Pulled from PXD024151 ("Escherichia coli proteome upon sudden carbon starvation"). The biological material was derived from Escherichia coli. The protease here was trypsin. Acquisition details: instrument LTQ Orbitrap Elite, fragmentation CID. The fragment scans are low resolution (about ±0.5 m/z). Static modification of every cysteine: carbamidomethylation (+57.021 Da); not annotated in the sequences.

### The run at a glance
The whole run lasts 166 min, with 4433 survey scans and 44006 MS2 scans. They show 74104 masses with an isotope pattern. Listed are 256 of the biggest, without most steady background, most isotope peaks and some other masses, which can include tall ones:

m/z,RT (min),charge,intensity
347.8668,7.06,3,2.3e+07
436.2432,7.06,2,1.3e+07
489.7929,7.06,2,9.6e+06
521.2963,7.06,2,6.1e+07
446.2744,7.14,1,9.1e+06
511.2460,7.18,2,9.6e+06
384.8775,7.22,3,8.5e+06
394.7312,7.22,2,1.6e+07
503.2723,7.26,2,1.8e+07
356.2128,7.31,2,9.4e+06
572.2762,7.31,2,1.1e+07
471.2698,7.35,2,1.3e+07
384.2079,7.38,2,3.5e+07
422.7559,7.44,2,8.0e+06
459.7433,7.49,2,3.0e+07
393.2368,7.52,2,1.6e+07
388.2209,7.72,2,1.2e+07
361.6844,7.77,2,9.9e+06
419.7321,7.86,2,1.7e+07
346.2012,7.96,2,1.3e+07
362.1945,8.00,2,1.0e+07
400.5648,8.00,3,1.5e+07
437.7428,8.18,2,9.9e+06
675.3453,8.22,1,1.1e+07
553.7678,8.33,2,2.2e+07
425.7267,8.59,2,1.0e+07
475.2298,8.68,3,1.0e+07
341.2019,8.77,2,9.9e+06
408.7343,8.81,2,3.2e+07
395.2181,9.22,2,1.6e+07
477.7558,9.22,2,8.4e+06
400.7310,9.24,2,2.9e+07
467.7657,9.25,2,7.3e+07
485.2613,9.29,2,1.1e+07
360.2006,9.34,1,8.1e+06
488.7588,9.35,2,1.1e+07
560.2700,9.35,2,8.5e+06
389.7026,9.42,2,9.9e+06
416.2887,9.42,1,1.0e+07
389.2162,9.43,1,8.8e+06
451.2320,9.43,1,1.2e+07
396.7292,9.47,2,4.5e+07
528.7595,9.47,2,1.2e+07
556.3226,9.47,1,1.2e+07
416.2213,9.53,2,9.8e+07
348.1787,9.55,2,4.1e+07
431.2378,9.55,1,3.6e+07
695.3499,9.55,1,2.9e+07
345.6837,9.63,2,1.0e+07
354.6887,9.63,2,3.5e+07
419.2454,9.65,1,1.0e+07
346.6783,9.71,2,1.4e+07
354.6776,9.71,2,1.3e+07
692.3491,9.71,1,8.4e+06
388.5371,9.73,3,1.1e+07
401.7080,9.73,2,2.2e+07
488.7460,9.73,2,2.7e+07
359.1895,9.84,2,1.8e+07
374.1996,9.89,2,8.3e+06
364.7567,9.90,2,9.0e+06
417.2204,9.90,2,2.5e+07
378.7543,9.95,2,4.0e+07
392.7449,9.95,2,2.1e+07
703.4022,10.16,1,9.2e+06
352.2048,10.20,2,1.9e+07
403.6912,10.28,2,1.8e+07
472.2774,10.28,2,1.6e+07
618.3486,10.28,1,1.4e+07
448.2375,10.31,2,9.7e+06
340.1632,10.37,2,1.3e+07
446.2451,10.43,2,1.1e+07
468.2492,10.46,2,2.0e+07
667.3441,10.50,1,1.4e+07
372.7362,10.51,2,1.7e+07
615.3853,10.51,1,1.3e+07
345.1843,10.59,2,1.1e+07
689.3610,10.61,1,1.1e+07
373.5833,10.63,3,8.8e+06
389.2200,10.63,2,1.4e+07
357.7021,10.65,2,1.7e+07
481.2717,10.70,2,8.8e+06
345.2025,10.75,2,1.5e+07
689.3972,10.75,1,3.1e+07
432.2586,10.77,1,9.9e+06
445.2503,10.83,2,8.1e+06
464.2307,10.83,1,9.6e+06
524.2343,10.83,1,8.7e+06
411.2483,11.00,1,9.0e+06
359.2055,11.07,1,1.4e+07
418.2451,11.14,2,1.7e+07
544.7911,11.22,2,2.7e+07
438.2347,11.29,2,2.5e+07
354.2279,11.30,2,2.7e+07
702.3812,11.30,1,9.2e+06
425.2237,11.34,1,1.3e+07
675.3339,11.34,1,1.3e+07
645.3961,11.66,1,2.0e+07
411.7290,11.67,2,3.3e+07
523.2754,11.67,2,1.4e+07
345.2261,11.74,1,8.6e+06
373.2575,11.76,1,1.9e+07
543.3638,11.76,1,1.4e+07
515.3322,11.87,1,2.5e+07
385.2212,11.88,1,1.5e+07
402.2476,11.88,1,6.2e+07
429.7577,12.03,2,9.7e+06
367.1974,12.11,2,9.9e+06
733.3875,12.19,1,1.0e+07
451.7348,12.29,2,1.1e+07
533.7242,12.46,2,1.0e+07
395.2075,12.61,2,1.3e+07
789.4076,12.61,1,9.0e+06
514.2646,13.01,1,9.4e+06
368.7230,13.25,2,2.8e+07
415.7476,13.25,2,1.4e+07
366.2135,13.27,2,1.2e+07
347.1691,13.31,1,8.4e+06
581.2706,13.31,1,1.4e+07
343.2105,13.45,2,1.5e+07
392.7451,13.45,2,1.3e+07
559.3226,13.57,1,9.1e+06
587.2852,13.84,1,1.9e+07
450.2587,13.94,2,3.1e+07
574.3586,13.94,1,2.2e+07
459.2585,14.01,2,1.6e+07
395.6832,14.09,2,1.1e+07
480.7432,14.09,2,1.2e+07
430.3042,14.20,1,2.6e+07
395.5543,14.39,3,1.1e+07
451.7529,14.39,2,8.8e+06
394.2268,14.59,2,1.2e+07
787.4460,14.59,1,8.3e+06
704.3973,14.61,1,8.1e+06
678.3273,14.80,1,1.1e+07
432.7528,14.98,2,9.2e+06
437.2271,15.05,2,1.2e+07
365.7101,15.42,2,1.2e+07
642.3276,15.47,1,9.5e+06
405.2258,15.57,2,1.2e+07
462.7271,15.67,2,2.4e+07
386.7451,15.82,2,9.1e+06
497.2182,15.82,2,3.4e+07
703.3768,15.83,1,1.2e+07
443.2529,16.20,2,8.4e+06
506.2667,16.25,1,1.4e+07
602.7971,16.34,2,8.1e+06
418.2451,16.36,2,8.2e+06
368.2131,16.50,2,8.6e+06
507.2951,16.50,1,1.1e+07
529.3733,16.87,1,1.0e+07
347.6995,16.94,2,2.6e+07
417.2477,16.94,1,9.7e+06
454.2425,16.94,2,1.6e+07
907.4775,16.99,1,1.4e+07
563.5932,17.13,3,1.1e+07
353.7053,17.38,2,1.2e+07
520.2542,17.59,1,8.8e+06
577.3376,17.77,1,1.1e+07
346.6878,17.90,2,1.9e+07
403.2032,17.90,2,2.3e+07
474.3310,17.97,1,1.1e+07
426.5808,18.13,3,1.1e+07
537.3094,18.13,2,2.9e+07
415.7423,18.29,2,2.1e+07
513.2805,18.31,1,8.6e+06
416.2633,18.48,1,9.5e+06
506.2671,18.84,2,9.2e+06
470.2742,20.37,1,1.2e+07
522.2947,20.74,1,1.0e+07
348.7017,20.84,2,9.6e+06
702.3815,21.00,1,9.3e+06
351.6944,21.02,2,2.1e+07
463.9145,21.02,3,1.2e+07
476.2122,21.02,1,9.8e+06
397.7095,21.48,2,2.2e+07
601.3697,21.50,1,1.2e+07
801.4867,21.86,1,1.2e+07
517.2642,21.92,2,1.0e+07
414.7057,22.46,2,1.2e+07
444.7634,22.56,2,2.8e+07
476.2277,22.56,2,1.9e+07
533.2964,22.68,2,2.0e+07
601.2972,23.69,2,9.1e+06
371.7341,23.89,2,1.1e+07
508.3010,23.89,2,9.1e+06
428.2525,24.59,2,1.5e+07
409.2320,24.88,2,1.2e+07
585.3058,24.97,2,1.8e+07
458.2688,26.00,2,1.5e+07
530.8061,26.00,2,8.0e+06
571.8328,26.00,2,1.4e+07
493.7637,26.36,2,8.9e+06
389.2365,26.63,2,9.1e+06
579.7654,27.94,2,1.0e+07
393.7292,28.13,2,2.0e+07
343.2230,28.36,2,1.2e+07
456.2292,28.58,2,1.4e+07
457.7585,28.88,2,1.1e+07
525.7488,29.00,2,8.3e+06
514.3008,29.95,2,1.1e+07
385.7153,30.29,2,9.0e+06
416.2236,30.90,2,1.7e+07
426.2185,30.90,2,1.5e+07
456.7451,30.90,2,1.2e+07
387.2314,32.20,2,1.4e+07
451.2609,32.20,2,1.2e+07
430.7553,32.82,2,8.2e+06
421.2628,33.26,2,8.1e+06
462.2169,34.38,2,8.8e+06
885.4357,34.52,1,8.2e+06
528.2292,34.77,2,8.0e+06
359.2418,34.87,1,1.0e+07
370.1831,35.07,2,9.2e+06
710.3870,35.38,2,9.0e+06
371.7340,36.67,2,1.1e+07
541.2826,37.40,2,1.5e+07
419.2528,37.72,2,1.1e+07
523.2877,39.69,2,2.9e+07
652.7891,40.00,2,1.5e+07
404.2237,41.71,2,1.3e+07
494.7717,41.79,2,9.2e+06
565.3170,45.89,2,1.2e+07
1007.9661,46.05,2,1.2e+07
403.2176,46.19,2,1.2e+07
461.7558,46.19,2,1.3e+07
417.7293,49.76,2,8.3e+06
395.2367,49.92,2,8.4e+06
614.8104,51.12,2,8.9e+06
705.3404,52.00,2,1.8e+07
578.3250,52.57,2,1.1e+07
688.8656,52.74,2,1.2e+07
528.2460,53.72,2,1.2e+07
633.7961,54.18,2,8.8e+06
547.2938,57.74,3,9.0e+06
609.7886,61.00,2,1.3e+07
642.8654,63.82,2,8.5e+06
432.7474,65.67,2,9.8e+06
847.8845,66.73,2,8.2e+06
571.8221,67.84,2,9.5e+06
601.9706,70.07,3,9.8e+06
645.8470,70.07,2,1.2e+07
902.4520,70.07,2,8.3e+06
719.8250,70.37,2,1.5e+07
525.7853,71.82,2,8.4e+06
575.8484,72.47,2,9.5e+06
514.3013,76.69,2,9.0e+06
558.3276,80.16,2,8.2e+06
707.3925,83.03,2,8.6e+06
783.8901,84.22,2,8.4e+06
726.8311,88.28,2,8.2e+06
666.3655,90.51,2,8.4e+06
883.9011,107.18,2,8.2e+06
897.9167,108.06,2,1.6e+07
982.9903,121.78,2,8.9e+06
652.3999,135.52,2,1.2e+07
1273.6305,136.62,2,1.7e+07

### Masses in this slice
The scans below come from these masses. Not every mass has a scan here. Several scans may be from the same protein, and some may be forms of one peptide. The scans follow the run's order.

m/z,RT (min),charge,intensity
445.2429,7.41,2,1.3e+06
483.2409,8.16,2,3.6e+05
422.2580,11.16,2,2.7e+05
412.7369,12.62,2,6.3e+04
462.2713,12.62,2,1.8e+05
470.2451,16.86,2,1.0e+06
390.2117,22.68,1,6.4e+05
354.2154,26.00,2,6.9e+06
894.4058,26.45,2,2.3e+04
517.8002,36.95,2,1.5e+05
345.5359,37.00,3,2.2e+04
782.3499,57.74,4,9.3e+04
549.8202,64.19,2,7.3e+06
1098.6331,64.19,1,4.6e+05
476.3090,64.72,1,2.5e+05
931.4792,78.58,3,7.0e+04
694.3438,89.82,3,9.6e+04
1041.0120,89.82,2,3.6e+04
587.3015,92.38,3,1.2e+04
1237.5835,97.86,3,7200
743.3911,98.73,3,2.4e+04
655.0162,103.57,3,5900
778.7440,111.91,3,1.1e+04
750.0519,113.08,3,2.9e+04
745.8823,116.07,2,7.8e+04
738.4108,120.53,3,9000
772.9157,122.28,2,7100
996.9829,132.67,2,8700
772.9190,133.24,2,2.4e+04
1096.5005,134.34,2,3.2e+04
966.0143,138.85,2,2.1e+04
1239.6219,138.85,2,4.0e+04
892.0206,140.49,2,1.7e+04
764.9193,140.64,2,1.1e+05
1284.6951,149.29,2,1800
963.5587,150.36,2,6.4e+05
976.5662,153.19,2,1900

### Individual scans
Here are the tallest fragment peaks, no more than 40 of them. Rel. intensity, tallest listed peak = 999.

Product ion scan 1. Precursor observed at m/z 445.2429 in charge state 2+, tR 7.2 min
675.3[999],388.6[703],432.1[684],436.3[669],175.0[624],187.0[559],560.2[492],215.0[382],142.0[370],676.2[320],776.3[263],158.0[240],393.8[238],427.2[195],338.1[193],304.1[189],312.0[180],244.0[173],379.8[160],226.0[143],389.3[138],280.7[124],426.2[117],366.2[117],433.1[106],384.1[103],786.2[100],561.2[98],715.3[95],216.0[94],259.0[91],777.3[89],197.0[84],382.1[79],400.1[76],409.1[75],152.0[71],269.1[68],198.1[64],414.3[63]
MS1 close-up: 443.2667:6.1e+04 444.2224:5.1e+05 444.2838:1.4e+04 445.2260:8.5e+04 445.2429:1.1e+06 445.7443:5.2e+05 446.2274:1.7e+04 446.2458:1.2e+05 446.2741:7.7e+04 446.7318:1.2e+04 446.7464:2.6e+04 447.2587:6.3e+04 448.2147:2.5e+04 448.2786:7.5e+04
Ions assigned: y1 +R = 175.0, y2 +E = 304.1, y3 +Q = 432.1, y4 +K = 560.2, y4++ = 280.7, y5 +D = 675.3, y5++ = 338.1, y6 +T = 776.3, y6++ = 388.6, b2 +IT = 215.0, b6 = 715.3, y1-NH3 = 158.0, y3-H2O = 414.3, y6-H2O++ = 379.8, b2-H2O = 197.0, b3-H2O = 312.0, a2 = 187.0, p-H2O++ = 436.3, y3 M+1 = 433.1, y4 M+1 = 561.2, y5 M+1 = 676.2, y6 M+1 = 777.3
Assignment: ITDKQER
Confidence in the match: 99%
Source protein: Polyribonucleotide nucleotidyltransferase (pnp, Q8X9M3)

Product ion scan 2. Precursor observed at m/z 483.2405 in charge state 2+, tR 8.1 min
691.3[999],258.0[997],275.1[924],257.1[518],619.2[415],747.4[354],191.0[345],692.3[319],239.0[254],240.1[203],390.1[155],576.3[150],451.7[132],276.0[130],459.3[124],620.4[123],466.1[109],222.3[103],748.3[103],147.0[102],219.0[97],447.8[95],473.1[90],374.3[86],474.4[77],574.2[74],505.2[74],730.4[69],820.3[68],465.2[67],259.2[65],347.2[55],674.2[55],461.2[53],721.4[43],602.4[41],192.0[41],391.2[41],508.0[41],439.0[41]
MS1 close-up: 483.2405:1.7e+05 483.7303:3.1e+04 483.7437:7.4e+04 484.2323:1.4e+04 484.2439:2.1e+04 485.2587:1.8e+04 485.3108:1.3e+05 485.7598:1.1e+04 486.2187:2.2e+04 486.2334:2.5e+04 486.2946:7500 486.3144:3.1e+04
Ions assigned: y1 +K = 147.0, y2 +Q = 275.1, y3 +D = 390.1, y4 +D = 505.2, y5 +N = 619.2, y6 +K = 747.4, y6++ = 374.3, y7++ +F = 447.8, b2 +AF = 219.0, b3 +K = 347.2, b4 +N = 461.2, b5 +D = 576.3, b6 +D = 691.3, y2-H2O = 257.1, y6-NH3 = 730.4, b6-NH3 = 674.2, a2 = 191.0, p-H2O++ = 474.4, y3 M+1 = 391.2, y5 M+1 = 620.4, b6 M+1 = 692.3, y6 M+1 = 748.3
Assignment: AFKNDDQK
Confidence in the match: 99%
Source protein: FKBP-type peptidyl-prolyl cis-trans isomerase FkpA (fkpA, P65765)

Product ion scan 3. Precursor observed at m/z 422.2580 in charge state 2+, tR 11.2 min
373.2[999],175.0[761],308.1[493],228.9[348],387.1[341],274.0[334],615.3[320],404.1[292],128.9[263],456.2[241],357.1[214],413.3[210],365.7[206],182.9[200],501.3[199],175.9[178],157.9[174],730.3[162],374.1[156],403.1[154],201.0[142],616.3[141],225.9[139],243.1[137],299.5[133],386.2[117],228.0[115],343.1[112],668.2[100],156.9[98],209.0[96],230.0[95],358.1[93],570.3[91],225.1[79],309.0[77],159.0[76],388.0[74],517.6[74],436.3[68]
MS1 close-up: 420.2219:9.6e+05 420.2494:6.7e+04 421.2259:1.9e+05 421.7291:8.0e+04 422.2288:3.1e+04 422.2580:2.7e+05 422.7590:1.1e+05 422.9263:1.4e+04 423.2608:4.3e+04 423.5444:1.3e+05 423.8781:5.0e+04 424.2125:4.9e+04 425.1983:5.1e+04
Ions assigned: y1 +R = 175.0, y2 +V = 274.0, y3 +V = 373.2, y4 +K = 501.3, y5 +N = 615.3, y5++ = 308.1, y6 +D = 730.3, y6++ = 365.7, b2 +ID = 228.9, b3 +N = 343.1, b5 +KV = 570.3, y1-H2O = 156.9, y1-NH3 = 157.9, a2 = 201.0, p-H2O++ = 413.3, y3 M+1 = 374.1, y5 M+1 = 616.3
Assignment: IDNKVVR
Confidence in the match: 99%
Source protein: D-galactose/methyl-galactoside binding periplasmic protein MglB (mglB, P0AEE5)

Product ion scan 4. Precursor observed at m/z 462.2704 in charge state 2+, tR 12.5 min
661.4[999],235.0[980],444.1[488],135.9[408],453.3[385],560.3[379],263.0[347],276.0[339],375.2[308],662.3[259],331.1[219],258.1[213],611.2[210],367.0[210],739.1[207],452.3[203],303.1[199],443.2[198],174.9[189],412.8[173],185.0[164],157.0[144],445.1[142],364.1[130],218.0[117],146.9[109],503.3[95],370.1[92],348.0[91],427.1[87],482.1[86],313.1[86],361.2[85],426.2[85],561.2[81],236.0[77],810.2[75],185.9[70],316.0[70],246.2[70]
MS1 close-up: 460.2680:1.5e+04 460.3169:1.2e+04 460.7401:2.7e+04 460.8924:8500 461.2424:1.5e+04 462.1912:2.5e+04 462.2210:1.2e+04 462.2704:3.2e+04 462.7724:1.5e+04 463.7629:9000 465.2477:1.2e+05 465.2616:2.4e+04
Ions assigned: y1 +R = 174.9, y2 +T = 276.0, y3 +V = 375.2, y4 +K = 503.3, y5 +G = 560.3, y6 +T = 661.4, y6++ = 331.1, y7++ +Y = 412.8, b2 +VY = 263.0, b3 +T = 364.1, y1-H2O = 157.0, y2-H2O = 258.1, b2-NH3 = 246.2, a2 = 235.0, p-H2O++ = 453.3, Y immonium = 135.9, y5 M+1 = 561.2, y6 M+1 = 662.3
Assignment: VYTGKVTR
Confidence in the match: 99%
Source protein: Polyribonucleotide nucleotidyltransferase (pnp, Q8X9M3)

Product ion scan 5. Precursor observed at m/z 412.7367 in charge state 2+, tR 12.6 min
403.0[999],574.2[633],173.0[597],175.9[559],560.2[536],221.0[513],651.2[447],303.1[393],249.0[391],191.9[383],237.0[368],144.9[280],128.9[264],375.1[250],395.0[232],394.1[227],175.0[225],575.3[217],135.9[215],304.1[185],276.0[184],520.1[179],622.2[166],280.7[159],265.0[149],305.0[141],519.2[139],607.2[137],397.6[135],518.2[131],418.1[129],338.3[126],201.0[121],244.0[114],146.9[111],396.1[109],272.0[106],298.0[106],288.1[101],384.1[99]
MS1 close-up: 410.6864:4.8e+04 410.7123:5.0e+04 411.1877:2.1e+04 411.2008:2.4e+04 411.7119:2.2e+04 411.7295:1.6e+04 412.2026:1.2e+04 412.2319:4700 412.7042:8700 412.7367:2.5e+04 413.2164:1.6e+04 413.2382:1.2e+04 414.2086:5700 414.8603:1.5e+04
Compared with scan 4, this peptide measures about 99.07 Da lighter. The two peak together, so the shorter may have broken off the longer in the ion source. The peaks in common include that scan's y1, y2, y3 and y5. Moved by the same mass: scan 4's b3 to 265.0 (b2 here).
Ions assigned: y1 +R = 175.0, y2 +T = 276.0, y3 +V = 375.1, y5 +GK = 560.2, y5++ = 280.7, b2 +YT = 265.0, a2 = 237.0, a6 = 622.2
Assignment: YTGKVTR
Confidence in the match: 95%
Source protein: Polyribonucleotide nucleotidyltransferase (pnp, Q8X9M3)

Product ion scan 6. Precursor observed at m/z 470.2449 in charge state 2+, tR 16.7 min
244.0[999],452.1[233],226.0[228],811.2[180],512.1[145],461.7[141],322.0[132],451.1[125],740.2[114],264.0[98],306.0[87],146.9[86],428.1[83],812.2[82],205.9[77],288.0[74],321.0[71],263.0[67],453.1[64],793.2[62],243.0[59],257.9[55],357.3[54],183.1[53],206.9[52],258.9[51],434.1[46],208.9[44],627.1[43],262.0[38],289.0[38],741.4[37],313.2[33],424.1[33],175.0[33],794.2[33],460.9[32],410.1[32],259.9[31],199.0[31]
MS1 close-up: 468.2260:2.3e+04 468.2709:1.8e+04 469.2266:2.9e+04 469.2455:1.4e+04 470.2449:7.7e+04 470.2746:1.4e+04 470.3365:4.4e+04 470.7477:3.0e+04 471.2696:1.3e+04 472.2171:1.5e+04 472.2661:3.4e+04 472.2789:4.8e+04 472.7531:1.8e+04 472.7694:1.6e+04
Ions assigned: y1 +K = 146.9, y2 +D = 262.0, y4 +SY = 512.1, y5 +D = 627.1, y6 +L = 740.2, y7 +A = 811.2, b4 = 428.1, y2-H2O = 244.0, b2-NH3 = 183.1, b4-H2O = 410.1, y6 M+1 = 741.4, y7 M+1 = 812.2
Assignment: KALDSYDK
Confidence in the match: 99%
Source protein: D-galactose/methyl-galactoside binding periplasmic protein MglB (mglB, P0AEE5)

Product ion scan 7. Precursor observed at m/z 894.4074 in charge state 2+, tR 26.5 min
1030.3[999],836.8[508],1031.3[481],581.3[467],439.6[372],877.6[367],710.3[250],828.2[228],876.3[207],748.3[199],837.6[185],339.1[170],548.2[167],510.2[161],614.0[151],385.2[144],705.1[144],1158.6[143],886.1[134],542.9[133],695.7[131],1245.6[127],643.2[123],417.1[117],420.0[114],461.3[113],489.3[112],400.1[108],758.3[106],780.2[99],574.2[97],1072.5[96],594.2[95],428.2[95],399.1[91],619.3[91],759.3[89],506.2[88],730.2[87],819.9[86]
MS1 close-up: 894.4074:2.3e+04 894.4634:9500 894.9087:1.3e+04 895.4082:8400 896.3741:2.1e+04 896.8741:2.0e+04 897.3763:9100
Ions assigned: y5 = 489.3, y7 +SE = 705.1, y9 +GN = 876.3, y11 +PG = 1030.3, y12 +K = 1158.6, y13 +S = 1245.6, y17++ = 836.8, b3 +DPW = 399.1, b5 +GS = 542.9, b7 +SK = 758.3, a4 = 428.2, a7 = 730.2, p-NH3++ = 886.1, y11 M+1 = 1031.3
Assignment: DPWGSSKPGGNSEGNGNK
Confidence in the match: 99%
Source protein: Protein HflK (hflK, P0ABC8)

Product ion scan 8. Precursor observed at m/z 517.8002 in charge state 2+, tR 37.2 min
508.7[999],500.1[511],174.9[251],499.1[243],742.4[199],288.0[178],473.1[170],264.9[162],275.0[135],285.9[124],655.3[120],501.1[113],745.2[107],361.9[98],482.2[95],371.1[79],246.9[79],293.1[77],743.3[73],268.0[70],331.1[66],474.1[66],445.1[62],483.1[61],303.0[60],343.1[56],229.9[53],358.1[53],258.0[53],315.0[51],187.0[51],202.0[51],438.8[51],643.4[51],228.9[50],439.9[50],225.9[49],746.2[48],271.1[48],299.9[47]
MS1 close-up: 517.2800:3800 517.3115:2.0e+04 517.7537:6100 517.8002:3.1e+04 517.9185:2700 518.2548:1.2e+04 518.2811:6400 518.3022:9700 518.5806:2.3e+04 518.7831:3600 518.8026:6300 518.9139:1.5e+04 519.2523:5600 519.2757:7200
Ions assigned: y4 = 445.1, y6 +PL = 655.3, y7 +S = 742.4, b2 +EY = 293.1, y2-NH3 = 258.0, b3-H2O = 361.9, a2 = 264.9, y2 or b2-H2O = 275.0, p-H2O++ = 508.7, y7 M+1 = 743.3
Assignment: EYSPLAVKK
Confidence in the match: 99%
Source protein: Aspartate ammonia-lyase (aspA, Q8XDS0)

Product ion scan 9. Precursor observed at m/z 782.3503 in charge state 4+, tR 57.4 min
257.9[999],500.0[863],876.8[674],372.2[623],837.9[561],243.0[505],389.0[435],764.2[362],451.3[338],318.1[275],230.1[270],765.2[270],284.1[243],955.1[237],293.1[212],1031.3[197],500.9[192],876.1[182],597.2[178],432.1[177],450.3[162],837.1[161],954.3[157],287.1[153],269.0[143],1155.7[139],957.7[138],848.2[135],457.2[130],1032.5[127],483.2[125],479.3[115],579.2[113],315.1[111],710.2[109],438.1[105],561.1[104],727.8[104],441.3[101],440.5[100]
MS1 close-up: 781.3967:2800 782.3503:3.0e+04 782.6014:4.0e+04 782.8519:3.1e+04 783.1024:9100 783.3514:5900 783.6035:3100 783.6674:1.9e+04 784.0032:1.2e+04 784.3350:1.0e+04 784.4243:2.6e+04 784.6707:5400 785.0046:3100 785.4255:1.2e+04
Ions assigned: y3 +GNK = 318.1, y4 +N = 432.1, y9 = 876.1, y26+++ = 876.8, b2 +AW = 257.9, b3 +N = 372.2, b4 +Q = 500.0, b5 +P = 597.2, b13++ = 727.8, y2-H2O = 243.0, b4-NH3 = 483.2, b5-H2O = 579.2, a2 = 230.1, y17++ or b24+++ = 837.1, b4 M+1 = 500.9
Assignment: AWNQPGNN(+0.98)GQDRDPWGSSKPGGNSEGNGNK
Confidence in the match: 15%
Competing matches: AWNQPGNNGQDRDPWGSSKPGGNSEGN(+0.98)GNK [15%]
Source protein: Protein HflK (hflK, P0ABC8), if the peptide is right

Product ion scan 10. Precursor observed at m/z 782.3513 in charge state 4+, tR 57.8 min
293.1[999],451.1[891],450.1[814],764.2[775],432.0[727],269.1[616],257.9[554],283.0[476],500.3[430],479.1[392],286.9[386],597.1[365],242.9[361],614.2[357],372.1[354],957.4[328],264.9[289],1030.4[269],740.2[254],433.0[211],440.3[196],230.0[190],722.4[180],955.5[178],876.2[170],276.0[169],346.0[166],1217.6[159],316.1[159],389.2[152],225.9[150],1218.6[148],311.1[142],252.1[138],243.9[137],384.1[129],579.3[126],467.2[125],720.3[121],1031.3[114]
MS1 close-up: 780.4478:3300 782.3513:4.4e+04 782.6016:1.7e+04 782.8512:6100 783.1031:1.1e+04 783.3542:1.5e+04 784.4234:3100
Ions assigned: y20++ = 1030.4, y28+++ = 957.4, b2 +AW = 257.9, b3 +N = 372.1, b4 +Q = 500.3, b5 +P = 597.1, y2-H2O = 242.9, a2 = 230.0, a7 = 740.2
Assignment: AWNQPGNNGQDRDPWGSSKPGGNSEGN(+0.98)GNK
Confidence in the match: 30%
Competing matches: AWNQPGNN(+0.98)GQDRDPWGSSKPGGNSEGNGNK [30%]; AWNQPGNNGQDRDPWGSSKPGGNSEGNGN(+0.98)K [5%]; AWNQPGN(+0.98)NGQDRDPWGSSKPGGNSEGNGNK [5%]
Source protein: Protein HflK (hflK, P0ABC8), if the peptide is right

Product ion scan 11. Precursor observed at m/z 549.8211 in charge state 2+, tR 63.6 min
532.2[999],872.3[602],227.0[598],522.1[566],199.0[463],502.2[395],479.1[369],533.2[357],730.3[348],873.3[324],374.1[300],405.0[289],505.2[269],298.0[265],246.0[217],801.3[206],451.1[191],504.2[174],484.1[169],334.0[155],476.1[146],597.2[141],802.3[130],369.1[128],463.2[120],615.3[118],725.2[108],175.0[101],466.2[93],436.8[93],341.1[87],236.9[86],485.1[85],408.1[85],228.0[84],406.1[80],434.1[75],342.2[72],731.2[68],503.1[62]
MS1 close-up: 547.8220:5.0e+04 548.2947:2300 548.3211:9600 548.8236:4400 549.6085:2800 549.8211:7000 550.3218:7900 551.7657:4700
Ions assigned: y1 +R = 175.0, y2 +A = 246.0, y3 +Q = 374.1, y4 +Q = 502.2, y5 +L = 615.3, y6 +D = 730.3, y7 +A = 801.3, y8 +A = 872.3, y8++ = 436.8, b2 +LL = 227.0, b3 +A = 298.0, b4 +A = 369.1, b6 +DL = 597.2, b7 +Q = 725.2, a2 = 199.0, a4 = 341.1, b5 or y4-H2O = 484.1, y4 M+1 = 503.1, y6 M+1 = 731.2, y7 M+1 = 802.3, y8 M+1 = 873.3
Assignment: LLAADLQQAR
Confidence in the match: 99%
Source protein: Uncharacterized protein YbcH (ybcH, P37325)

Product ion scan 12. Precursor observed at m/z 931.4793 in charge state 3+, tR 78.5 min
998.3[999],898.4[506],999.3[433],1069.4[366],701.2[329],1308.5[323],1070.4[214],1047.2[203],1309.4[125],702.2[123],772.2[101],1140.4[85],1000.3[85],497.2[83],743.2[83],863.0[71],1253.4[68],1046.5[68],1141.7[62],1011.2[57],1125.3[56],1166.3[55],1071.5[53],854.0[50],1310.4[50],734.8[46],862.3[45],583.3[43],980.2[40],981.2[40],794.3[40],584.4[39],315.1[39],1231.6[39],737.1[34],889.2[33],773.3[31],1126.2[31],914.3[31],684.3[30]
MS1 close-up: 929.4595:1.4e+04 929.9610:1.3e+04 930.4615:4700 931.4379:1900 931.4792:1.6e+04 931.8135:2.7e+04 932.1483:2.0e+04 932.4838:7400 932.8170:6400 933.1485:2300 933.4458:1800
Ions assigned: y7 = 701.2, y8 +A = 772.2, y10 +PE = 998.3, y11 +A = 1069.4, y12 +A = 1140.4, y14 +PA = 1308.5, b5 = 583.3, b13++ = 743.2, b16++ +PAA = 862.3, b17++ +A = 898.4, b19++ +PE = 1011.2, b20++ +A = 1046.5, b23++ +PAA = 1166.3, y3-H2O = 315.1, y7-NH3 = 684.3, y10-H2O = 980.2, y7 M+1 = 702.2, y8 M+1 = 773.3, y10 M+1 = 999.3, y11 M+1 = 1070.4, y14 M+1 = 1309.4
Assignment: IRLSIKEATEQSQPAAAPEAPAAEQGE
Confidence in the match: 90%
Source protein: Polyribonucleotide nucleotidyltransferase (pnp, Q8X9M3)

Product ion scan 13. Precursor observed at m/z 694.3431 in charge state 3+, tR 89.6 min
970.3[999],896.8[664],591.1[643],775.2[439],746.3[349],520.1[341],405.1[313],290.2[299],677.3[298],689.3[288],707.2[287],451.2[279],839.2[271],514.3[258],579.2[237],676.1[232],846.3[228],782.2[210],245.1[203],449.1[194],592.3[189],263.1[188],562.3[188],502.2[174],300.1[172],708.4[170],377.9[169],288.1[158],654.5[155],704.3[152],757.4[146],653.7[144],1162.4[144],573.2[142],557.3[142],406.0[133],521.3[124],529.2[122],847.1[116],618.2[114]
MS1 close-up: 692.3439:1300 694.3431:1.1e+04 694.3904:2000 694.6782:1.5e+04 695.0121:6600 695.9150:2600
Ions assigned: y2 +IR = 288.1, y3 +Y = 451.2, y4 +Q = 579.2, y5 +Q = 707.2, y9++ = 618.2, y10++ +A = 653.7, y12++ +IA = 746.3, y14++ +DA = 839.2, y15++ +D = 896.8, y16++ +F = 970.3, b4 = 405.1, b5 +D = 520.1, b6 +A = 591.1, b7 +I = 704.3, b8 +A = 775.2, b9 +A = 846.3, b6-H2O = 573.2, b11-H2O++ = 557.3, y4++ or b3 = 290.2, b10++ or b5-H2O = 502.2, y11++ or y5-H2O = 689.3, b6 M+1 = 592.3, y5 M+1 = 708.4, b9 M+1 = 847.1
Assignment: AAFDDAIAARENEQQYIR
Confidence in the match: 99%
Source protein: Protein HflK (hflK, P0ABC8)

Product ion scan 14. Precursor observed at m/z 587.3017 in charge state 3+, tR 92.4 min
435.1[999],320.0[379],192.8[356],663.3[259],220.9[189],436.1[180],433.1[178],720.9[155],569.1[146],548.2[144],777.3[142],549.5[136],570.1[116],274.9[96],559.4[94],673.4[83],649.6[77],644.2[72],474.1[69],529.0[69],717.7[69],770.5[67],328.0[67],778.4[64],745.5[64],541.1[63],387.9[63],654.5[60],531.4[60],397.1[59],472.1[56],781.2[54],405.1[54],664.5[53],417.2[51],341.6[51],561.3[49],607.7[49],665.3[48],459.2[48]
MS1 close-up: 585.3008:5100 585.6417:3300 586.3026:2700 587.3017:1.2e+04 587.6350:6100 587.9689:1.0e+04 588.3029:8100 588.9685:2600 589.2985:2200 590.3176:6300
Ions assigned: y3 +PYR = 435.1, y4 +L = 548.2, y6 +ND = 777.3, y12++ = 720.9, y13++ +V = 770.5, b2 +GY = 220.9, b3 +V = 320.0, b4 +L = 433.1, b5 +Q = 561.3, b10++ = 549.5, a2 = 192.8, y5 or b12++ = 663.3, y3 M+1 = 436.1, y6 M+1 = 778.4
Assignment: GYVLQGHDINDLPYR
Confidence in the match: 99%
Source protein: Lysine-specific permease LysP (lysP, P25737)

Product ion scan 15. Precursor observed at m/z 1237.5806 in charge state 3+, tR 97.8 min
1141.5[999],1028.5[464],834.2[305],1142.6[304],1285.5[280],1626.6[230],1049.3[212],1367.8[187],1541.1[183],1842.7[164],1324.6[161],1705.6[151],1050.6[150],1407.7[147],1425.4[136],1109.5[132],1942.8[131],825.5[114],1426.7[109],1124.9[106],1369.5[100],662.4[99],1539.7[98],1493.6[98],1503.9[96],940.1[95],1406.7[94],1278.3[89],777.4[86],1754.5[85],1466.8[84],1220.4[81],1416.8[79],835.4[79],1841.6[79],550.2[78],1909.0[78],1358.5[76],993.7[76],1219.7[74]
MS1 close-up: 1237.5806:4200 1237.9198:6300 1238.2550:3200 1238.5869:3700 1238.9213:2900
Ions assigned: y5 = 662.4, y6 +D = 777.4, y7 +G = 834.2, y9 +SQ = 1049.3, y12 +SST = 1324.6, y13 +T = 1425.4, y14 +N = 1539.7, y15 +S = 1626.6, y17 +GA = 1754.5, y18 +S = 1841.6, y19 +T = 1942.8, y22++ +SST = 1109.5, y26++ = 1285.5, b10 = 1028.5, b11 +L = 1141.5, b14 +PPA = 1406.7, b15 +S = 1493.6, y11-H2O = 1219.7, y11-NH3 = 1220.4, y7 M+1 = 835.4, b11 M+1 = 1142.6
Assignment: SDNGASNLLRLPPASSSTTSGASNTSSTSQGDIMDQR
Confidence in the match: 90%
Source protein: Protein HflK (hflK, P0ABC8)

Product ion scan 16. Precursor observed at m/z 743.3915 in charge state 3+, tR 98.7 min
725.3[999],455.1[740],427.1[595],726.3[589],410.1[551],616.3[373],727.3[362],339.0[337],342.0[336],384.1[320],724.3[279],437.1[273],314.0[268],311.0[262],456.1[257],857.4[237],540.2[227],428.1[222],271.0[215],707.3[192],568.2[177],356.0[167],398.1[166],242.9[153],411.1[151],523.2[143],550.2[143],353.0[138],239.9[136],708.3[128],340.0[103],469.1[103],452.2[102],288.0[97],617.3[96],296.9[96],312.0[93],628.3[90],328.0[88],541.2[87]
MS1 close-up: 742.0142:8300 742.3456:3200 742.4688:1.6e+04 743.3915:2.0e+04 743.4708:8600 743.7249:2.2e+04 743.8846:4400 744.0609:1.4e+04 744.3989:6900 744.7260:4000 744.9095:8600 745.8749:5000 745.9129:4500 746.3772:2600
Ions assigned: y6 = 616.3, b3 +AYY = 398.1, y8 or b8 = 857.4, y6 M+1 = 617.3
Assignment: AYYVGTDSKESGIIQGDLIAK
Confidence in the match: 60%
Source protein: D-galactose/methyl-galactoside binding periplasmic protein MglB (mglB, P0AEE5), if the peptide is right

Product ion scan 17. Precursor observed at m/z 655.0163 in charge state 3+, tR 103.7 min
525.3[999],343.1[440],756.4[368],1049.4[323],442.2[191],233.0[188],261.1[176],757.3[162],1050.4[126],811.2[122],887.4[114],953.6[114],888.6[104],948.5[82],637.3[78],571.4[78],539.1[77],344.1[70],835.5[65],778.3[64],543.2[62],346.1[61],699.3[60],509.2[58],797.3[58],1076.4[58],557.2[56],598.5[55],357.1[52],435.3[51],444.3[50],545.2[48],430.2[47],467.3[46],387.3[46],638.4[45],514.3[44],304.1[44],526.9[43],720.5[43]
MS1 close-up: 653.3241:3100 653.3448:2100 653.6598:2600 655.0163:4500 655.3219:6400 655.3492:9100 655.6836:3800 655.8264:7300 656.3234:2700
Ions assigned: y3 +PVK = 343.1, y4 +V = 442.2, y5 +E = 571.4, y6 +Q = 699.3, y7 +G = 756.4, y8 +M = 887.4, y8++ = 444.3, b3 +VEK = 357.1, b5 +VT = 557.2, b7 +DY = 835.5, b8 +L = 948.5, b9 +Q = 1076.4, b14++ = 811.2, y8-H2O++ = 435.3, y11-H2O++ = 637.3, y7 M+1 = 757.3
Assignment: VEKVTDYLQMGQEVPVK
Confidence in the match: 99%
Source protein: Polyribonucleotide nucleotidyltransferase (pnp, Q8X9M3)

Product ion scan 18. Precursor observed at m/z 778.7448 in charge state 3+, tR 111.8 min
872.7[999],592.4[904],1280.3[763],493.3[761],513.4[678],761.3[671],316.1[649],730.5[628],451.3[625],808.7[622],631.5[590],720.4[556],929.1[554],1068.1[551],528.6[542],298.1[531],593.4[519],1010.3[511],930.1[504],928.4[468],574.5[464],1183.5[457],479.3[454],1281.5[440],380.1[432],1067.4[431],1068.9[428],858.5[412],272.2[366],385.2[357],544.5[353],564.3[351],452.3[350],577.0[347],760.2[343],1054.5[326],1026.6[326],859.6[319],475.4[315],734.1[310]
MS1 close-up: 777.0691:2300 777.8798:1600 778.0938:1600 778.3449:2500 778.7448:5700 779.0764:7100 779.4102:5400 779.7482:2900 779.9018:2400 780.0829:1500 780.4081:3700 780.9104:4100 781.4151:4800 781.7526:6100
Ions assigned: y5 = 631.5, y6 +V = 730.5, y7 +K = 858.5, y9 +PV = 1054.5, y17++ = 1010.3, y18++ +D = 1067.4, b3 +VTD = 316.1, b4 +Y = 479.3, b5 +L = 592.4, b6 +Q = 720.4
Assignment: VTDYLQM(+15.99)GQEVPVKVLEVDR
Confidence in the match: 99%
Source protein: Polyribonucleotide nucleotidyltransferase (pnp, Q8X9M3)

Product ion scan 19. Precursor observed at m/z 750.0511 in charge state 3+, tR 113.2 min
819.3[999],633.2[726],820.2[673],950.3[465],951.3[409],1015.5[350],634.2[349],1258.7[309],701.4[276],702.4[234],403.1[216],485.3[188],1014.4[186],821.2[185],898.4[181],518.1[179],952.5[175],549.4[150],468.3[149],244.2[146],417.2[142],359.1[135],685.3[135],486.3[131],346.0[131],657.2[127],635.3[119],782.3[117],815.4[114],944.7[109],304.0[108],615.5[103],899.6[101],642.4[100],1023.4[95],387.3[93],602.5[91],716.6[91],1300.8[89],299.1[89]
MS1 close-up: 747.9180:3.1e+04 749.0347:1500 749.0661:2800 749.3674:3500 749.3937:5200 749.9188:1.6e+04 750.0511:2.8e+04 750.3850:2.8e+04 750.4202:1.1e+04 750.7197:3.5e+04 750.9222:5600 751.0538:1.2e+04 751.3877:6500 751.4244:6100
Ions assigned: y3 +QAK = 346.0, y4 +A = 417.2, y5 +T = 518.1, y6 +D = 633.2, y7 +W = 819.3, y8 +M = 950.3, b3 +GIK = 299.1, b6 +TEQ = 657.2, b8 +LQ = 898.4, y6 M+1 = 634.2, y7 M+1 = 820.2, b8 M+1 = 899.6
Assignment: GIKTEQLQLDTAMWDTAQAK
Confidence in the match: 90%
Source protein: D-galactose/methyl-galactoside binding periplasmic protein MglB (mglB, P0AEE5)

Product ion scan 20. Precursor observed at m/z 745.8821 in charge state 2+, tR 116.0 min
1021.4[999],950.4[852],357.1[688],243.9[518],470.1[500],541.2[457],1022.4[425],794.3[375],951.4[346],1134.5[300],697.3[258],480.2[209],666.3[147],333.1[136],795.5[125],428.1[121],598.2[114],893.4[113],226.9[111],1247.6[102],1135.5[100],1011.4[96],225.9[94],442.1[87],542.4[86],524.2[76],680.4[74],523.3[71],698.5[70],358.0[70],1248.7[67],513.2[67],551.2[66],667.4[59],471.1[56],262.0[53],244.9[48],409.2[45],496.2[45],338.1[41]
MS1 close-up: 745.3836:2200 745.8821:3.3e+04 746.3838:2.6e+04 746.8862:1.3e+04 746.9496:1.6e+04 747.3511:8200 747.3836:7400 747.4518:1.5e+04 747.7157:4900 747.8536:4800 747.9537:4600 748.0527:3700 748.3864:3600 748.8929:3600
Ions assigned: y2 +DK = 262.0, y3 +A = 333.1, y4 +F = 480.2, y5 +A = 551.2, y6 +D = 666.3, y7 +Q = 794.3, y8 +V = 893.4, y9 +G = 950.4, y10 +A = 1021.4, y11 +I = 1134.5, y12 +L = 1247.6, b2 +DQ = 243.9, b3 +L = 357.1, b4 +I = 470.1, b5 +A = 541.2, b6 +G = 598.2, b7 +V = 697.3, b10 +QDA = 1011.4, b2-H2O = 225.9, b2-NH3 = 226.9, b5-H2O = 523.3, b5-NH3 = 524.2, b7-NH3 = 680.4, a4 = 442.1, a5 = 513.2, b3 M+1 = 358.0, b4 M+1 = 471.1, b5 M+1 = 542.4, y6 M+1 = 667.4, b7 M+1 = 698.5, y7 M+1 = 795.5, y9 M+1 = 951.4, y10 M+1 = 1022.4, y11 M+1 = 1135.5, y12 M+1 = 1248.7
Assignment: DQLIAGVQDAFADK
Confidence in the match: 99%
Source protein: FKBP-type peptidyl-prolyl cis-trans isomerase FkpA (fkpA, P65765)

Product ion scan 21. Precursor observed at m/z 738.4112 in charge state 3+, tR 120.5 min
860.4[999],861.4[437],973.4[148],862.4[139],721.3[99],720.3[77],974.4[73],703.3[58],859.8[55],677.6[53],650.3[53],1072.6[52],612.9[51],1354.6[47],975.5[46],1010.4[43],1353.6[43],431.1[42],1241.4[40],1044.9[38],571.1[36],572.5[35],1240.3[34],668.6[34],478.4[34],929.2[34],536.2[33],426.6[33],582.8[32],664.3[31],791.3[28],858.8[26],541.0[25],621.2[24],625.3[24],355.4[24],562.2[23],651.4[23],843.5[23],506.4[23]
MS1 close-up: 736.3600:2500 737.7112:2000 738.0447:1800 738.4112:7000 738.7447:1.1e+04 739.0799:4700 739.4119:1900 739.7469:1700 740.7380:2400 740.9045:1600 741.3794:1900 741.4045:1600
Ions assigned: y7 = 860.4, y8 +L = 973.4, y9 +V = 1072.6, b5 = 541.0, b10 = 1010.4, b11++ +M = 571.1, b13 +VL = 1353.6, b11-H2O++ = 562.2, y7 M+1 = 861.4, y8 M+1 = 974.4
Assignment: VLVNDKGGNLMVLPLDQM(+15.99)LK
Confidence in the match: 90%
Source protein: Protein HflK (hflK, P0ABC8)

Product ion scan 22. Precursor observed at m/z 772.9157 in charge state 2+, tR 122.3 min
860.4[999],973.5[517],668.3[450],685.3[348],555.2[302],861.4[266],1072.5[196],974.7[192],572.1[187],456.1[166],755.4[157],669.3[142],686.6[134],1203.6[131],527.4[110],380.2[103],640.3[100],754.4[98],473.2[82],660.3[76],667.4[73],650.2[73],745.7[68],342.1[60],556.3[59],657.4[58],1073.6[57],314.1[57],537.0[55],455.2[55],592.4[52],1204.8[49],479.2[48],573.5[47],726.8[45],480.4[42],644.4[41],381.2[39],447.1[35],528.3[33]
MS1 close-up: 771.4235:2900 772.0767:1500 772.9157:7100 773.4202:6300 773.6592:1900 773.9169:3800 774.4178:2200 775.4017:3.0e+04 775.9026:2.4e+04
Against scan 21, this peptide measures about 668.39 Da lighter. Recurring here: that scan's y7, y8 and y9. Moved by the same mass: that scan's b10 to 342.1 (b4 here), b13 to 685.3 (b7 here).
Ions assigned: y5 = 650.2, y7 +PL = 860.4, y8 +L = 973.5, y9 +V = 1072.5, y10 +M = 1203.6, b4 = 342.1, b5 +M = 473.2, b6 +V = 572.1, b7 +L = 685.3, b5-H2O = 455.2, b5-NH3 = 456.1, b6-NH3 = 555.2, b7-H2O = 667.4, b7-NH3 = 668.3, a4 = 314.1, a8 = 754.4, b6-NH3 M+1 = 556.3, b7-NH3 M+1 = 669.3, y7 M+1 = 861.4, y8 M+1 = 974.7, y9 M+1 = 1073.6
Assignment: GGNLMVLPLDQM(+15.99)LK
Confidence in the match: 90%
Source protein: Protein HflK (hflK, P0ABC8)

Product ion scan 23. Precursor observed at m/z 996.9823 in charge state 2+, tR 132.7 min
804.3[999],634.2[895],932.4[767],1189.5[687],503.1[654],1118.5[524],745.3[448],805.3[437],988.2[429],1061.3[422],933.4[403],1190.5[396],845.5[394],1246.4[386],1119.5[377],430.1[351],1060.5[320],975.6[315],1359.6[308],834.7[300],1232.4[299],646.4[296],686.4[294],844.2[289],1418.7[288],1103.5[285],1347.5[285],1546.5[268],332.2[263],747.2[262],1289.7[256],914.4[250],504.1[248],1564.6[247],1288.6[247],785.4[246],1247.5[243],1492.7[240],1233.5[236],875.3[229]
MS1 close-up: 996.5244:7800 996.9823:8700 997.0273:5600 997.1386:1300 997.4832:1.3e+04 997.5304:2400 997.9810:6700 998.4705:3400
Ions assigned: y4 = 503.1, y5 +M = 634.2, y7 +GL = 804.3, y8 +Q = 932.4, y9 +W = 1118.5, y11 +TQ = 1347.5, b4 = 430.1, b6 +TD = 646.4, b8 +TQ = 875.3, b9 +W = 1061.3, b10 +Q = 1189.5, b12 +GL = 1359.6, y8-H2O = 914.4, b7 or y6 = 747.2, b11 or y10 = 1246.4, p-H2O++ = 988.2, y4 M+1 = 504.1, y7 M+1 = 805.3, y8 M+1 = 933.4, y9 M+1 = 1119.5, b10 M+1 = 1190.5
Assignment: DSQVTDTQWQGLMSQLR
Confidence in the match: 99%
Source protein: Uncharacterized protein YbcH (ybcH, P37325)

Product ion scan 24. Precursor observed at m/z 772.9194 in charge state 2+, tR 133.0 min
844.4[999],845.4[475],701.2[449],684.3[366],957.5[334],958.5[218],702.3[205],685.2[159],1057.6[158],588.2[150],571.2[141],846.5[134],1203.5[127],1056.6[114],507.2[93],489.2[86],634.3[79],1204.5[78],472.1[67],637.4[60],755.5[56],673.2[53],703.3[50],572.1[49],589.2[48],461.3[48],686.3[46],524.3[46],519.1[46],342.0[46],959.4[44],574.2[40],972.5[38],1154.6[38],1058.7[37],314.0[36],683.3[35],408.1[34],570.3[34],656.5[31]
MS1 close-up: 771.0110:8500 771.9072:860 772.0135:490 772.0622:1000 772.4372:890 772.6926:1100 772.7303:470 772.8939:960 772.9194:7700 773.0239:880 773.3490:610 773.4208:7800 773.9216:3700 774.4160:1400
Ions assigned: y4 = 519.1, y5 +D = 634.3, y7 +PL = 844.4, y8 +L = 957.5, y9 +V = 1056.6, y10 +M(+15.99) = 1203.5, b4 = 342.0, b5 +M(+15.99) = 489.2, b6 +V = 588.2, b7 +L = 701.2, b11 = 1154.6, b5-NH3 = 472.1, b6-H2O = 570.3, b6-NH3 = 571.2, b7-H2O = 683.3, b7-NH3 = 684.3, a5 = 461.3, b6-NH3 M+1 = 572.1, b6 M+1 = 589.2, b7-NH3 M+1 = 685.2, b7 M+1 = 702.3, y7 M+1 = 845.4, y8 M+1 = 958.5, y10 M+1 = 1204.5
Assignment: GGNLM(+15.99)VLPLDQMLK
Confidence in the match: 99%
Source protein: Protein HflK (hflK, P0ABC8)

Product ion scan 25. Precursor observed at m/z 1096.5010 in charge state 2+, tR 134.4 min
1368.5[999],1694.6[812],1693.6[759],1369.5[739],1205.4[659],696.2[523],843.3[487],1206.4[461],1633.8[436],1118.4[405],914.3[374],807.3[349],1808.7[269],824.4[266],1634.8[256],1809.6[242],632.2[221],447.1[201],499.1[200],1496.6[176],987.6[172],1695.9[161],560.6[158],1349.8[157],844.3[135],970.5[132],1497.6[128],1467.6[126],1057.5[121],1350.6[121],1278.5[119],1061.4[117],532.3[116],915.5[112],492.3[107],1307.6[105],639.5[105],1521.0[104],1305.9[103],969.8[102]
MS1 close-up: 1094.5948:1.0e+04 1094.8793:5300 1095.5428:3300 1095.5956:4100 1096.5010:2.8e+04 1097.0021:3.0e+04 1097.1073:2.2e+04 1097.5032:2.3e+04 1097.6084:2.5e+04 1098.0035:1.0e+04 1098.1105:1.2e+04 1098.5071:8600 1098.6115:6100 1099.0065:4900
Ions assigned: y4 = 492.3, y6 +GM(+15.99) = 696.2, y7 +F = 843.3, y8 +A = 914.3, y9 +F = 1061.4, y10 +G = 1118.4, y11 +S = 1205.4, y12 +Y = 1368.5, y13 +V = 1467.6, y15 +PE = 1693.6, y16 +D = 1808.7, b5 = 499.1, b8 +PEV = 824.4, b9 +Y = 987.6, b12 +SGF = 1278.5, b14 +AF = 1496.6, b8-NH3 = 807.3, b9-NH3 = 970.5, b10-NH3 = 1057.5, y7 M+1 = 844.3, y8 M+1 = 915.5, y11 M+1 = 1206.4, y12 M+1 = 1369.5, b14 M+1 = 1497.6, y15 M+1 = 1694.6, y16 M+1 = 1809.6
Assignment: NVGIDPEVYSGFAFGM(+15.99)GMER
Confidence in the match: 80%
Competing matches: NVGIDPEVYSGFAFGMGM(+15.99)ER [20%]
Source protein: Phenylalanine--tRNA ligase alpha subunit (pheS, P08312)

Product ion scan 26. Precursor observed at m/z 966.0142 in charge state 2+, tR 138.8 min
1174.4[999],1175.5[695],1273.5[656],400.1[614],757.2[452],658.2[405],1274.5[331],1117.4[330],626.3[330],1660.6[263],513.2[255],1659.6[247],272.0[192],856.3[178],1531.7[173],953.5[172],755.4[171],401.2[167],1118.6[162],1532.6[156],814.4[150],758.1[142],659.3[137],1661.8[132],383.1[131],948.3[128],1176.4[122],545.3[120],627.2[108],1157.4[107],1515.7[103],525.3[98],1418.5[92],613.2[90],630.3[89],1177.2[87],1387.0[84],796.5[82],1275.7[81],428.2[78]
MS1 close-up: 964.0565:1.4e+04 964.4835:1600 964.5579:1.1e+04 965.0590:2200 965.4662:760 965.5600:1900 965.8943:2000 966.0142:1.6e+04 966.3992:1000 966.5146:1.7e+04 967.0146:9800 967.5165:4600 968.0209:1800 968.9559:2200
Ions assigned: y2 +PR = 272.0, y3 +Q = 400.1, y4 +L = 513.2, y5 +L = 626.3, y6 +E = 755.4, y7 +T = 856.3, y9 +FN = 1117.4, y10 +G = 1174.4, y11 +V = 1273.5, y13 +EI = 1515.7, b6 = 545.3, b7 +I = 658.2, b8 +V = 757.2, b14 = 1418.5, b15 +L = 1531.7, b16 +Q = 1659.6, y3-NH3 = 383.1, y10-NH3 = 1157.4, a7 = 630.3, y3 M+1 = 401.2, y5 M+1 = 627.2, b7 M+1 = 659.3, b8 M+1 = 758.1, y9 M+1 = 1118.6, y10 M+1 = 1175.5, y11 M+1 = 1274.5, b15 M+1 = 1532.6, b16 M+1 = 1660.6
Assignment: VGGMAEIVGFNTELLQPR
Confidence in the match: 99%
Source protein: D-amino acid dehydrogenase (dadA, P0A6J7)

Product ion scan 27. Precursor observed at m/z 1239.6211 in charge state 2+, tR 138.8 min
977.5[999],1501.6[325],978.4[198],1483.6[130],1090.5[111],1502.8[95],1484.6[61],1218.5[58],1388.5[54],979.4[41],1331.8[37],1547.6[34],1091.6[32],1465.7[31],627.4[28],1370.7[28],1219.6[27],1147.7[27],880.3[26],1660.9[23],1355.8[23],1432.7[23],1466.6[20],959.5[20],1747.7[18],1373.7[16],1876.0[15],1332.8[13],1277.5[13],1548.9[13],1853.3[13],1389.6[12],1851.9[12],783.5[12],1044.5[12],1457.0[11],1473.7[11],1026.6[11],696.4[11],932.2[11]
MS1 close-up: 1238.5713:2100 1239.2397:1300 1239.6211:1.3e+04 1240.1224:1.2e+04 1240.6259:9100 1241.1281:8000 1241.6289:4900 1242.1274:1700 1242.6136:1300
Ions assigned: y5 = 627.4, y8 +PGV = 880.3, y9 +P = 977.5, y10 +L = 1090.5, y11 +Q = 1218.5, y12 +L = 1331.8, y13 +T = 1432.7, y14 +D = 1547.6, y15 +L = 1660.9, b13 = 1388.5, b14 +L = 1501.6, b18 = 1851.9, b13-H2O = 1370.7, b14-H2O = 1483.6, y9 M+1 = 978.4, y10 M+1 = 1091.6, y11 M+1 = 1219.6, y12 M+1 = 1332.8, b13 M+1 = 1389.6, b14 M+1 = 1502.8
Assignment: SESDLAQSLDTLQLPPGVTMGYR
Confidence in the match: 99%
Source protein: NMN amidohydrolase-like protein YfaY (yfaY, P77808)

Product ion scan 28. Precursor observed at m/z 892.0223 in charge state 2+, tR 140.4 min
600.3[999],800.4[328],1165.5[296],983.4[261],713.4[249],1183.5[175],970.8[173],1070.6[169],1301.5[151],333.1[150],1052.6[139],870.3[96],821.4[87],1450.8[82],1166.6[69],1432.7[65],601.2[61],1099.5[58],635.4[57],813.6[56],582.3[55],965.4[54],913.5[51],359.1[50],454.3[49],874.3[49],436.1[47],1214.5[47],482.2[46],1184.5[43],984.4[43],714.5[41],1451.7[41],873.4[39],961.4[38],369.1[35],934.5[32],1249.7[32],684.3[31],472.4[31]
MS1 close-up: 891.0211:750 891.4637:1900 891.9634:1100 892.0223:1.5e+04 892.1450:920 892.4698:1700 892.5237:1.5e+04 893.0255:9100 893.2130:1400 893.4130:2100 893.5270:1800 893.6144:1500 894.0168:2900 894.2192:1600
Ions assigned: y3 +SVK = 333.1, y6 +PGI = 600.3, y7 +L = 713.4, y8 +S = 800.4, y9 +L = 913.5, y11 +EG = 1099.5, y12 +D = 1214.5, y13 +S = 1301.5, b4 = 369.1, b5 +L = 482.2, b7 +SD = 684.3, b8 +E = 813.6, b9 +G = 870.3, b10 +L = 983.4, b11 +S = 1070.6, b12 +L = 1183.5, b15 +PGI = 1450.8, y6-H2O = 582.3, b10-H2O = 965.4, b11-H2O = 1052.6, b12-H2O = 1165.5, b15-H2O = 1432.7, a5 = 454.3, y6 M+1 = 601.2, y7 M+1 = 714.5, b10 M+1 = 984.4, b12 M+1 = 1184.5, b15 M+1 = 1451.7
Assignment: ALALLSDEGLSLPGISVK
Confidence in the match: 99%
Source protein: Protein YecM (yecM, P52007)

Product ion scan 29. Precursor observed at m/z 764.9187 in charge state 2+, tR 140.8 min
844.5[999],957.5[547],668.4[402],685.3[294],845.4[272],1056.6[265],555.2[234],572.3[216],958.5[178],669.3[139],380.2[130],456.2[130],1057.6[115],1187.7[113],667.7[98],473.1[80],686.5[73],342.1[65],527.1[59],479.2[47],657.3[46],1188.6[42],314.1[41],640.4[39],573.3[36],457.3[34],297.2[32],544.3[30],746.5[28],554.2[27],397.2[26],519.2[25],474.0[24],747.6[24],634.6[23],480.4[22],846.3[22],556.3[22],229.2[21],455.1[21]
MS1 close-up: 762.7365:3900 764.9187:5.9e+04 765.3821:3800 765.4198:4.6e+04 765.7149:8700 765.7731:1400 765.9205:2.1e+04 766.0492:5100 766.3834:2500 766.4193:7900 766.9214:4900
Against scan 22, the neutral mass is about 15.99 Da lighter. Shared peaks include scan 22's b4, b5, b6 and b7. Moved by the same mass: that scan's y7 to 844.5, y8 to 957.5, y9 to 1056.6, y10 to 1187.7.
Ions assigned: y4 = 519.2, y7 +PLD = 844.5, y8 +L = 957.5, y8++ = 479.2, y9 +V = 1056.6, y10 +M = 1187.7, b3 +GGN = 229.2, b4 +L = 342.1, b5 +M = 473.1, b6 +V = 572.3, b7 +L = 685.3, b5-H2O = 455.1, b5-NH3 = 456.2, b6-H2O = 554.2, b6-NH3 = 555.2, b7-NH3 = 668.4, a4 = 314.1, a6 = 544.3, a7 = 657.3, b5-NH3 M+1 = 457.3, b5 M+1 = 474.0, b6-NH3 M+1 = 556.3, b6 M+1 = 573.3, b7-NH3 M+1 = 669.3, y7 M+1 = 845.4, y8 M+1 = 958.5, y9 M+1 = 1057.6, y10 M+1 = 1188.6
Assignment: GGNLMVLPLDQMLK
Confidence in the match: 99%
Source protein: Protein HflK (hflK, P0ABC8)

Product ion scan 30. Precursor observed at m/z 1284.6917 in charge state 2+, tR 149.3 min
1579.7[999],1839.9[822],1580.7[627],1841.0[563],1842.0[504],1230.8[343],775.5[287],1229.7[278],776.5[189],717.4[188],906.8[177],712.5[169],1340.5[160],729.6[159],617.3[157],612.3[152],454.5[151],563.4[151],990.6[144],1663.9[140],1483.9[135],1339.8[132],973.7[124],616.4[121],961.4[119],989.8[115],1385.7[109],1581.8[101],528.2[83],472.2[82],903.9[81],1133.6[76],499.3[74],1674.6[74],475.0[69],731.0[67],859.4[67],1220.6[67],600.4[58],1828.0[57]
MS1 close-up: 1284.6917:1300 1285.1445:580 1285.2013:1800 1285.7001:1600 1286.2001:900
Ions assigned: y7 = 775.5, y11 = 1229.7, y13 +GV = 1385.7, y15 +PP = 1579.7, y17 +PY = 1839.9, b6 = 616.4, b7 +L = 729.6, b9 +PY = 989.8, b13 = 1339.8, b7-NH3 = 712.5, a9 = 961.4, y15 M+1 = 1580.7, y17 M+1 = 1841.0
Assignment: VSANMILPYPPGVPLLMPGEMLTK
Confidence in the match: 90%
Source protein: Constitutive lysine decarboxylase (ldcC, P52095)

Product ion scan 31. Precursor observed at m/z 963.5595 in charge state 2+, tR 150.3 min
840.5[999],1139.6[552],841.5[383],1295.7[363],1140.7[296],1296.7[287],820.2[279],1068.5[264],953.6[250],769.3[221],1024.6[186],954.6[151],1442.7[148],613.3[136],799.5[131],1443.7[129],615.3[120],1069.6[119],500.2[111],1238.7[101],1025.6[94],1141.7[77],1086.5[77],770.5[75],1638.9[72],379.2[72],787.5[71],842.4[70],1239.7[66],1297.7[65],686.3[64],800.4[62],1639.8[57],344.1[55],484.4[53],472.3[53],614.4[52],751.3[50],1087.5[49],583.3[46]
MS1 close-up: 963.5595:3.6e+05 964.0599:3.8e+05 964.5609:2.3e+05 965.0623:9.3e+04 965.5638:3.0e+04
Ions assigned: y6 = 614.4, y8 +PE = 840.5, y9 +L = 953.6, y10 +A = 1024.6, y11 +D = 1139.6, y12 +V = 1238.7, y13 +G = 1295.7, y14 +F = 1442.7, y16 +PV = 1638.9, y16++ = 820.2, b5 = 484.4, b8 +FGV = 787.5, b11 +DAL = 1086.5, b6-H2O = 613.3, b8-H2O = 769.3, b11-H2O = 1068.5, b8-H2O M+1 = 770.5, y8 M+1 = 841.5, y10 M+1 = 1025.6, b11-H2O M+1 = 1069.6, b11 M+1 = 1087.5, y11 M+1 = 1140.7, y12 M+1 = 1239.7, y13 M+1 = 1296.7, y14 M+1 = 1443.7, y16 M+1 = 1639.8
Assignment: SSIPVFGVDALPEALALVK
Confidence in the match: 99%
Source protein: D-galactose/methyl-galactoside binding periplasmic protein MglB (mglB, P0AEE5)

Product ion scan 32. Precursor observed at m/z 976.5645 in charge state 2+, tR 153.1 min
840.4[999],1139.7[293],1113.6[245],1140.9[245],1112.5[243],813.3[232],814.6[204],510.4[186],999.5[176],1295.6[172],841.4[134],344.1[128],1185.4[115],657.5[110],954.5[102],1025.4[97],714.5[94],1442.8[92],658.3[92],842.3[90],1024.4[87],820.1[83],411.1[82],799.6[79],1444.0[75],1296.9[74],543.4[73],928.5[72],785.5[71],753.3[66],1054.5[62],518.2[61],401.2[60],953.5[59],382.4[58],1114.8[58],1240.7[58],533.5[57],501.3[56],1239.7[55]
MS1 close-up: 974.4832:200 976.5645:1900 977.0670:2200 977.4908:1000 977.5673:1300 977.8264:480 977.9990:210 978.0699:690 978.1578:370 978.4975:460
Relative to scan 31, this peptide measures about 26.01 Da heavier. Shared peaks include scan 31's y8, y9, y10, y11, y13, y14 and y16++. Shifted by that mass: that scan's b5 to 510.4, b8 to 813.3, b11 to 1112.5.
Ions assigned: y5 = 543.4, y8 +PEA = 840.4, y9 +L = 953.5, y10 +A = 1024.4, y11 +D = 1139.7, y13 +GV = 1295.6, y14 +F = 1442.8, y16++ +PV = 820.1, b4 = 411.1, b5 +V = 510.4, b6 +F = 657.5, b7 +G = 714.5, b8 +V = 813.3, b9 +D = 928.5, b10 +A = 999.5, b11 +L = 1112.5, a8 = 785.5, y8 M+1 = 841.4, y11 M+1 = 1140.9
Assignment: (+26.02)-SSIPVFGVDALPEALALVK
Confidence in the match: 90%
Source protein: D-galactose/methyl-galactoside binding periplasmic protein MglB (mglB, P0AEE5)

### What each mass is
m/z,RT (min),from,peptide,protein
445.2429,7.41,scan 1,ITDKQER,pnp
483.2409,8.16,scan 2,AFKNDDQK,fkpA
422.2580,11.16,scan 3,IDNKVVR,mglB
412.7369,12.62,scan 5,YTGKVTR,pnp
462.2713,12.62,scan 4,VYTGKVTR,pnp
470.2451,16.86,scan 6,KALDSYDK,mglB
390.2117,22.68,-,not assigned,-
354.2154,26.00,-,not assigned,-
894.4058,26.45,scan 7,DPWGSSKPGGNSEGNGNK,hflK
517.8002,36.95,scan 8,EYSPLAVKK,aspA
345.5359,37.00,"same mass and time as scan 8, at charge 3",EYSPLAVKK,aspA
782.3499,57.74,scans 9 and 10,AWNQPGNNGQDRDPWGSSKPGGNSEGN(+0.98)GNK (only a guess),"hflK, if the peptide is right"
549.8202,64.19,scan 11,LLAADLQQAR,ybcH
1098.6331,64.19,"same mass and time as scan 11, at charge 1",LLAADLQQAR,ybcH
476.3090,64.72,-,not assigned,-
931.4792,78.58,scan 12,IRLSIKEATEQSQPAAAPEAPAAEQGE,pnp
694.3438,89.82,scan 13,AAFDDAIAARENEQQYIR,hflK
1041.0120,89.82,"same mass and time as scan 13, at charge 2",AAFDDAIAARENEQQYIR,hflK
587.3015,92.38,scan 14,GYVLQGHDINDLPYR,lysP
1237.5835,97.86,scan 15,SDNGASNLLRLPPASSSTTSGASNTSSTSQGDIMDQR,hflK
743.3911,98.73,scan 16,AYYVGTDSKESGIIQGDLIAK (uncertain),"mglB, if the peptide is right"
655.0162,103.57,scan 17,VEKVTDYLQMGQEVPVK,pnp
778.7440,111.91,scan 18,VTDYLQM(+15.99)GQEVPVKVLEVDR,pnp
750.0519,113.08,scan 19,GIKTEQLQLDTAMWDTAQAK,mglB
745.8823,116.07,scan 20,DQLIAGVQDAFADK,fkpA
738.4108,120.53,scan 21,VLVNDKGGNLMVLPLDQM(+15.99)LK,hflK
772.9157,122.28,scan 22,GGNLMVLPLDQM(+15.99)LK,hflK
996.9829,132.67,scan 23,DSQVTDTQWQGLMSQLR,ybcH
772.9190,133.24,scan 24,GGNLM(+15.99)VLPLDQMLK,hflK
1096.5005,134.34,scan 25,NVGIDPEVYSGFAFGM(+15.99)GMER (site uncertain),pheS
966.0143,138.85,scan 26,VGGMAEIVGFNTELLQPR,dadA
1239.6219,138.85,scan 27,SESDLAQSLDTLQLPPGVTMGYR,yfaY
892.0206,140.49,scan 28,ALALLSDEGLSLPGISVK,yecM
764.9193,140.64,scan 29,GGNLMVLPLDQMLK,hflK
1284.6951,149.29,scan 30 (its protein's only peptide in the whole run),VSANMILPYPPGVPLLMPGEMLTK,ldcC (rests on one peptide)
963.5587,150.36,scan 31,SSIPVFGVDALPEALALVK,mglB
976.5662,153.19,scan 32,(+26.02)-SSIPVFGVDALPEALALVK,mglB

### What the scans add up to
- Scans 1, 4, 5, 12, 17 and 18: 6 peptides of Polyribonucleotide nucleotidyltransferase (pnp, Q8X9M3). These scans cover residues 260-266, 624-631, 659-681 and 685-711 of its 711 residues.
- Scans 2 and 20: 2 peptides of FKBP-type peptidyl-prolyl cis-trans isomerase FkpA (fkpA, P65765). These scans cover residues 40-47 and 77-90 of its 270 residues.
- Scans 3, 6, 19, 31 and 32: 4 peptides of D-galactose/methyl-galactoside binding periplasmic protein MglB (mglB, P0AEE5). These scans cover residues 120-127, 193-212, 251-269 and 309-315 of its 332 residues. Scan 16 may belong here too.
- Scans 7, 13, 15, 21, 22, 24 and 29: 5 peptides of Protein HflK (hflK, P0ABC8). These scans cover residues 14-31, 249-266, 341-360 and 369-405 of its 419 residues. Scans 9 and 10 may belong here too.
- Scans 11 and 23: 2 peptides of Uncharacterized protein YbcH (ybcH, P37325). These scans cover residues 32-48 and 117-126 of its 296 residues.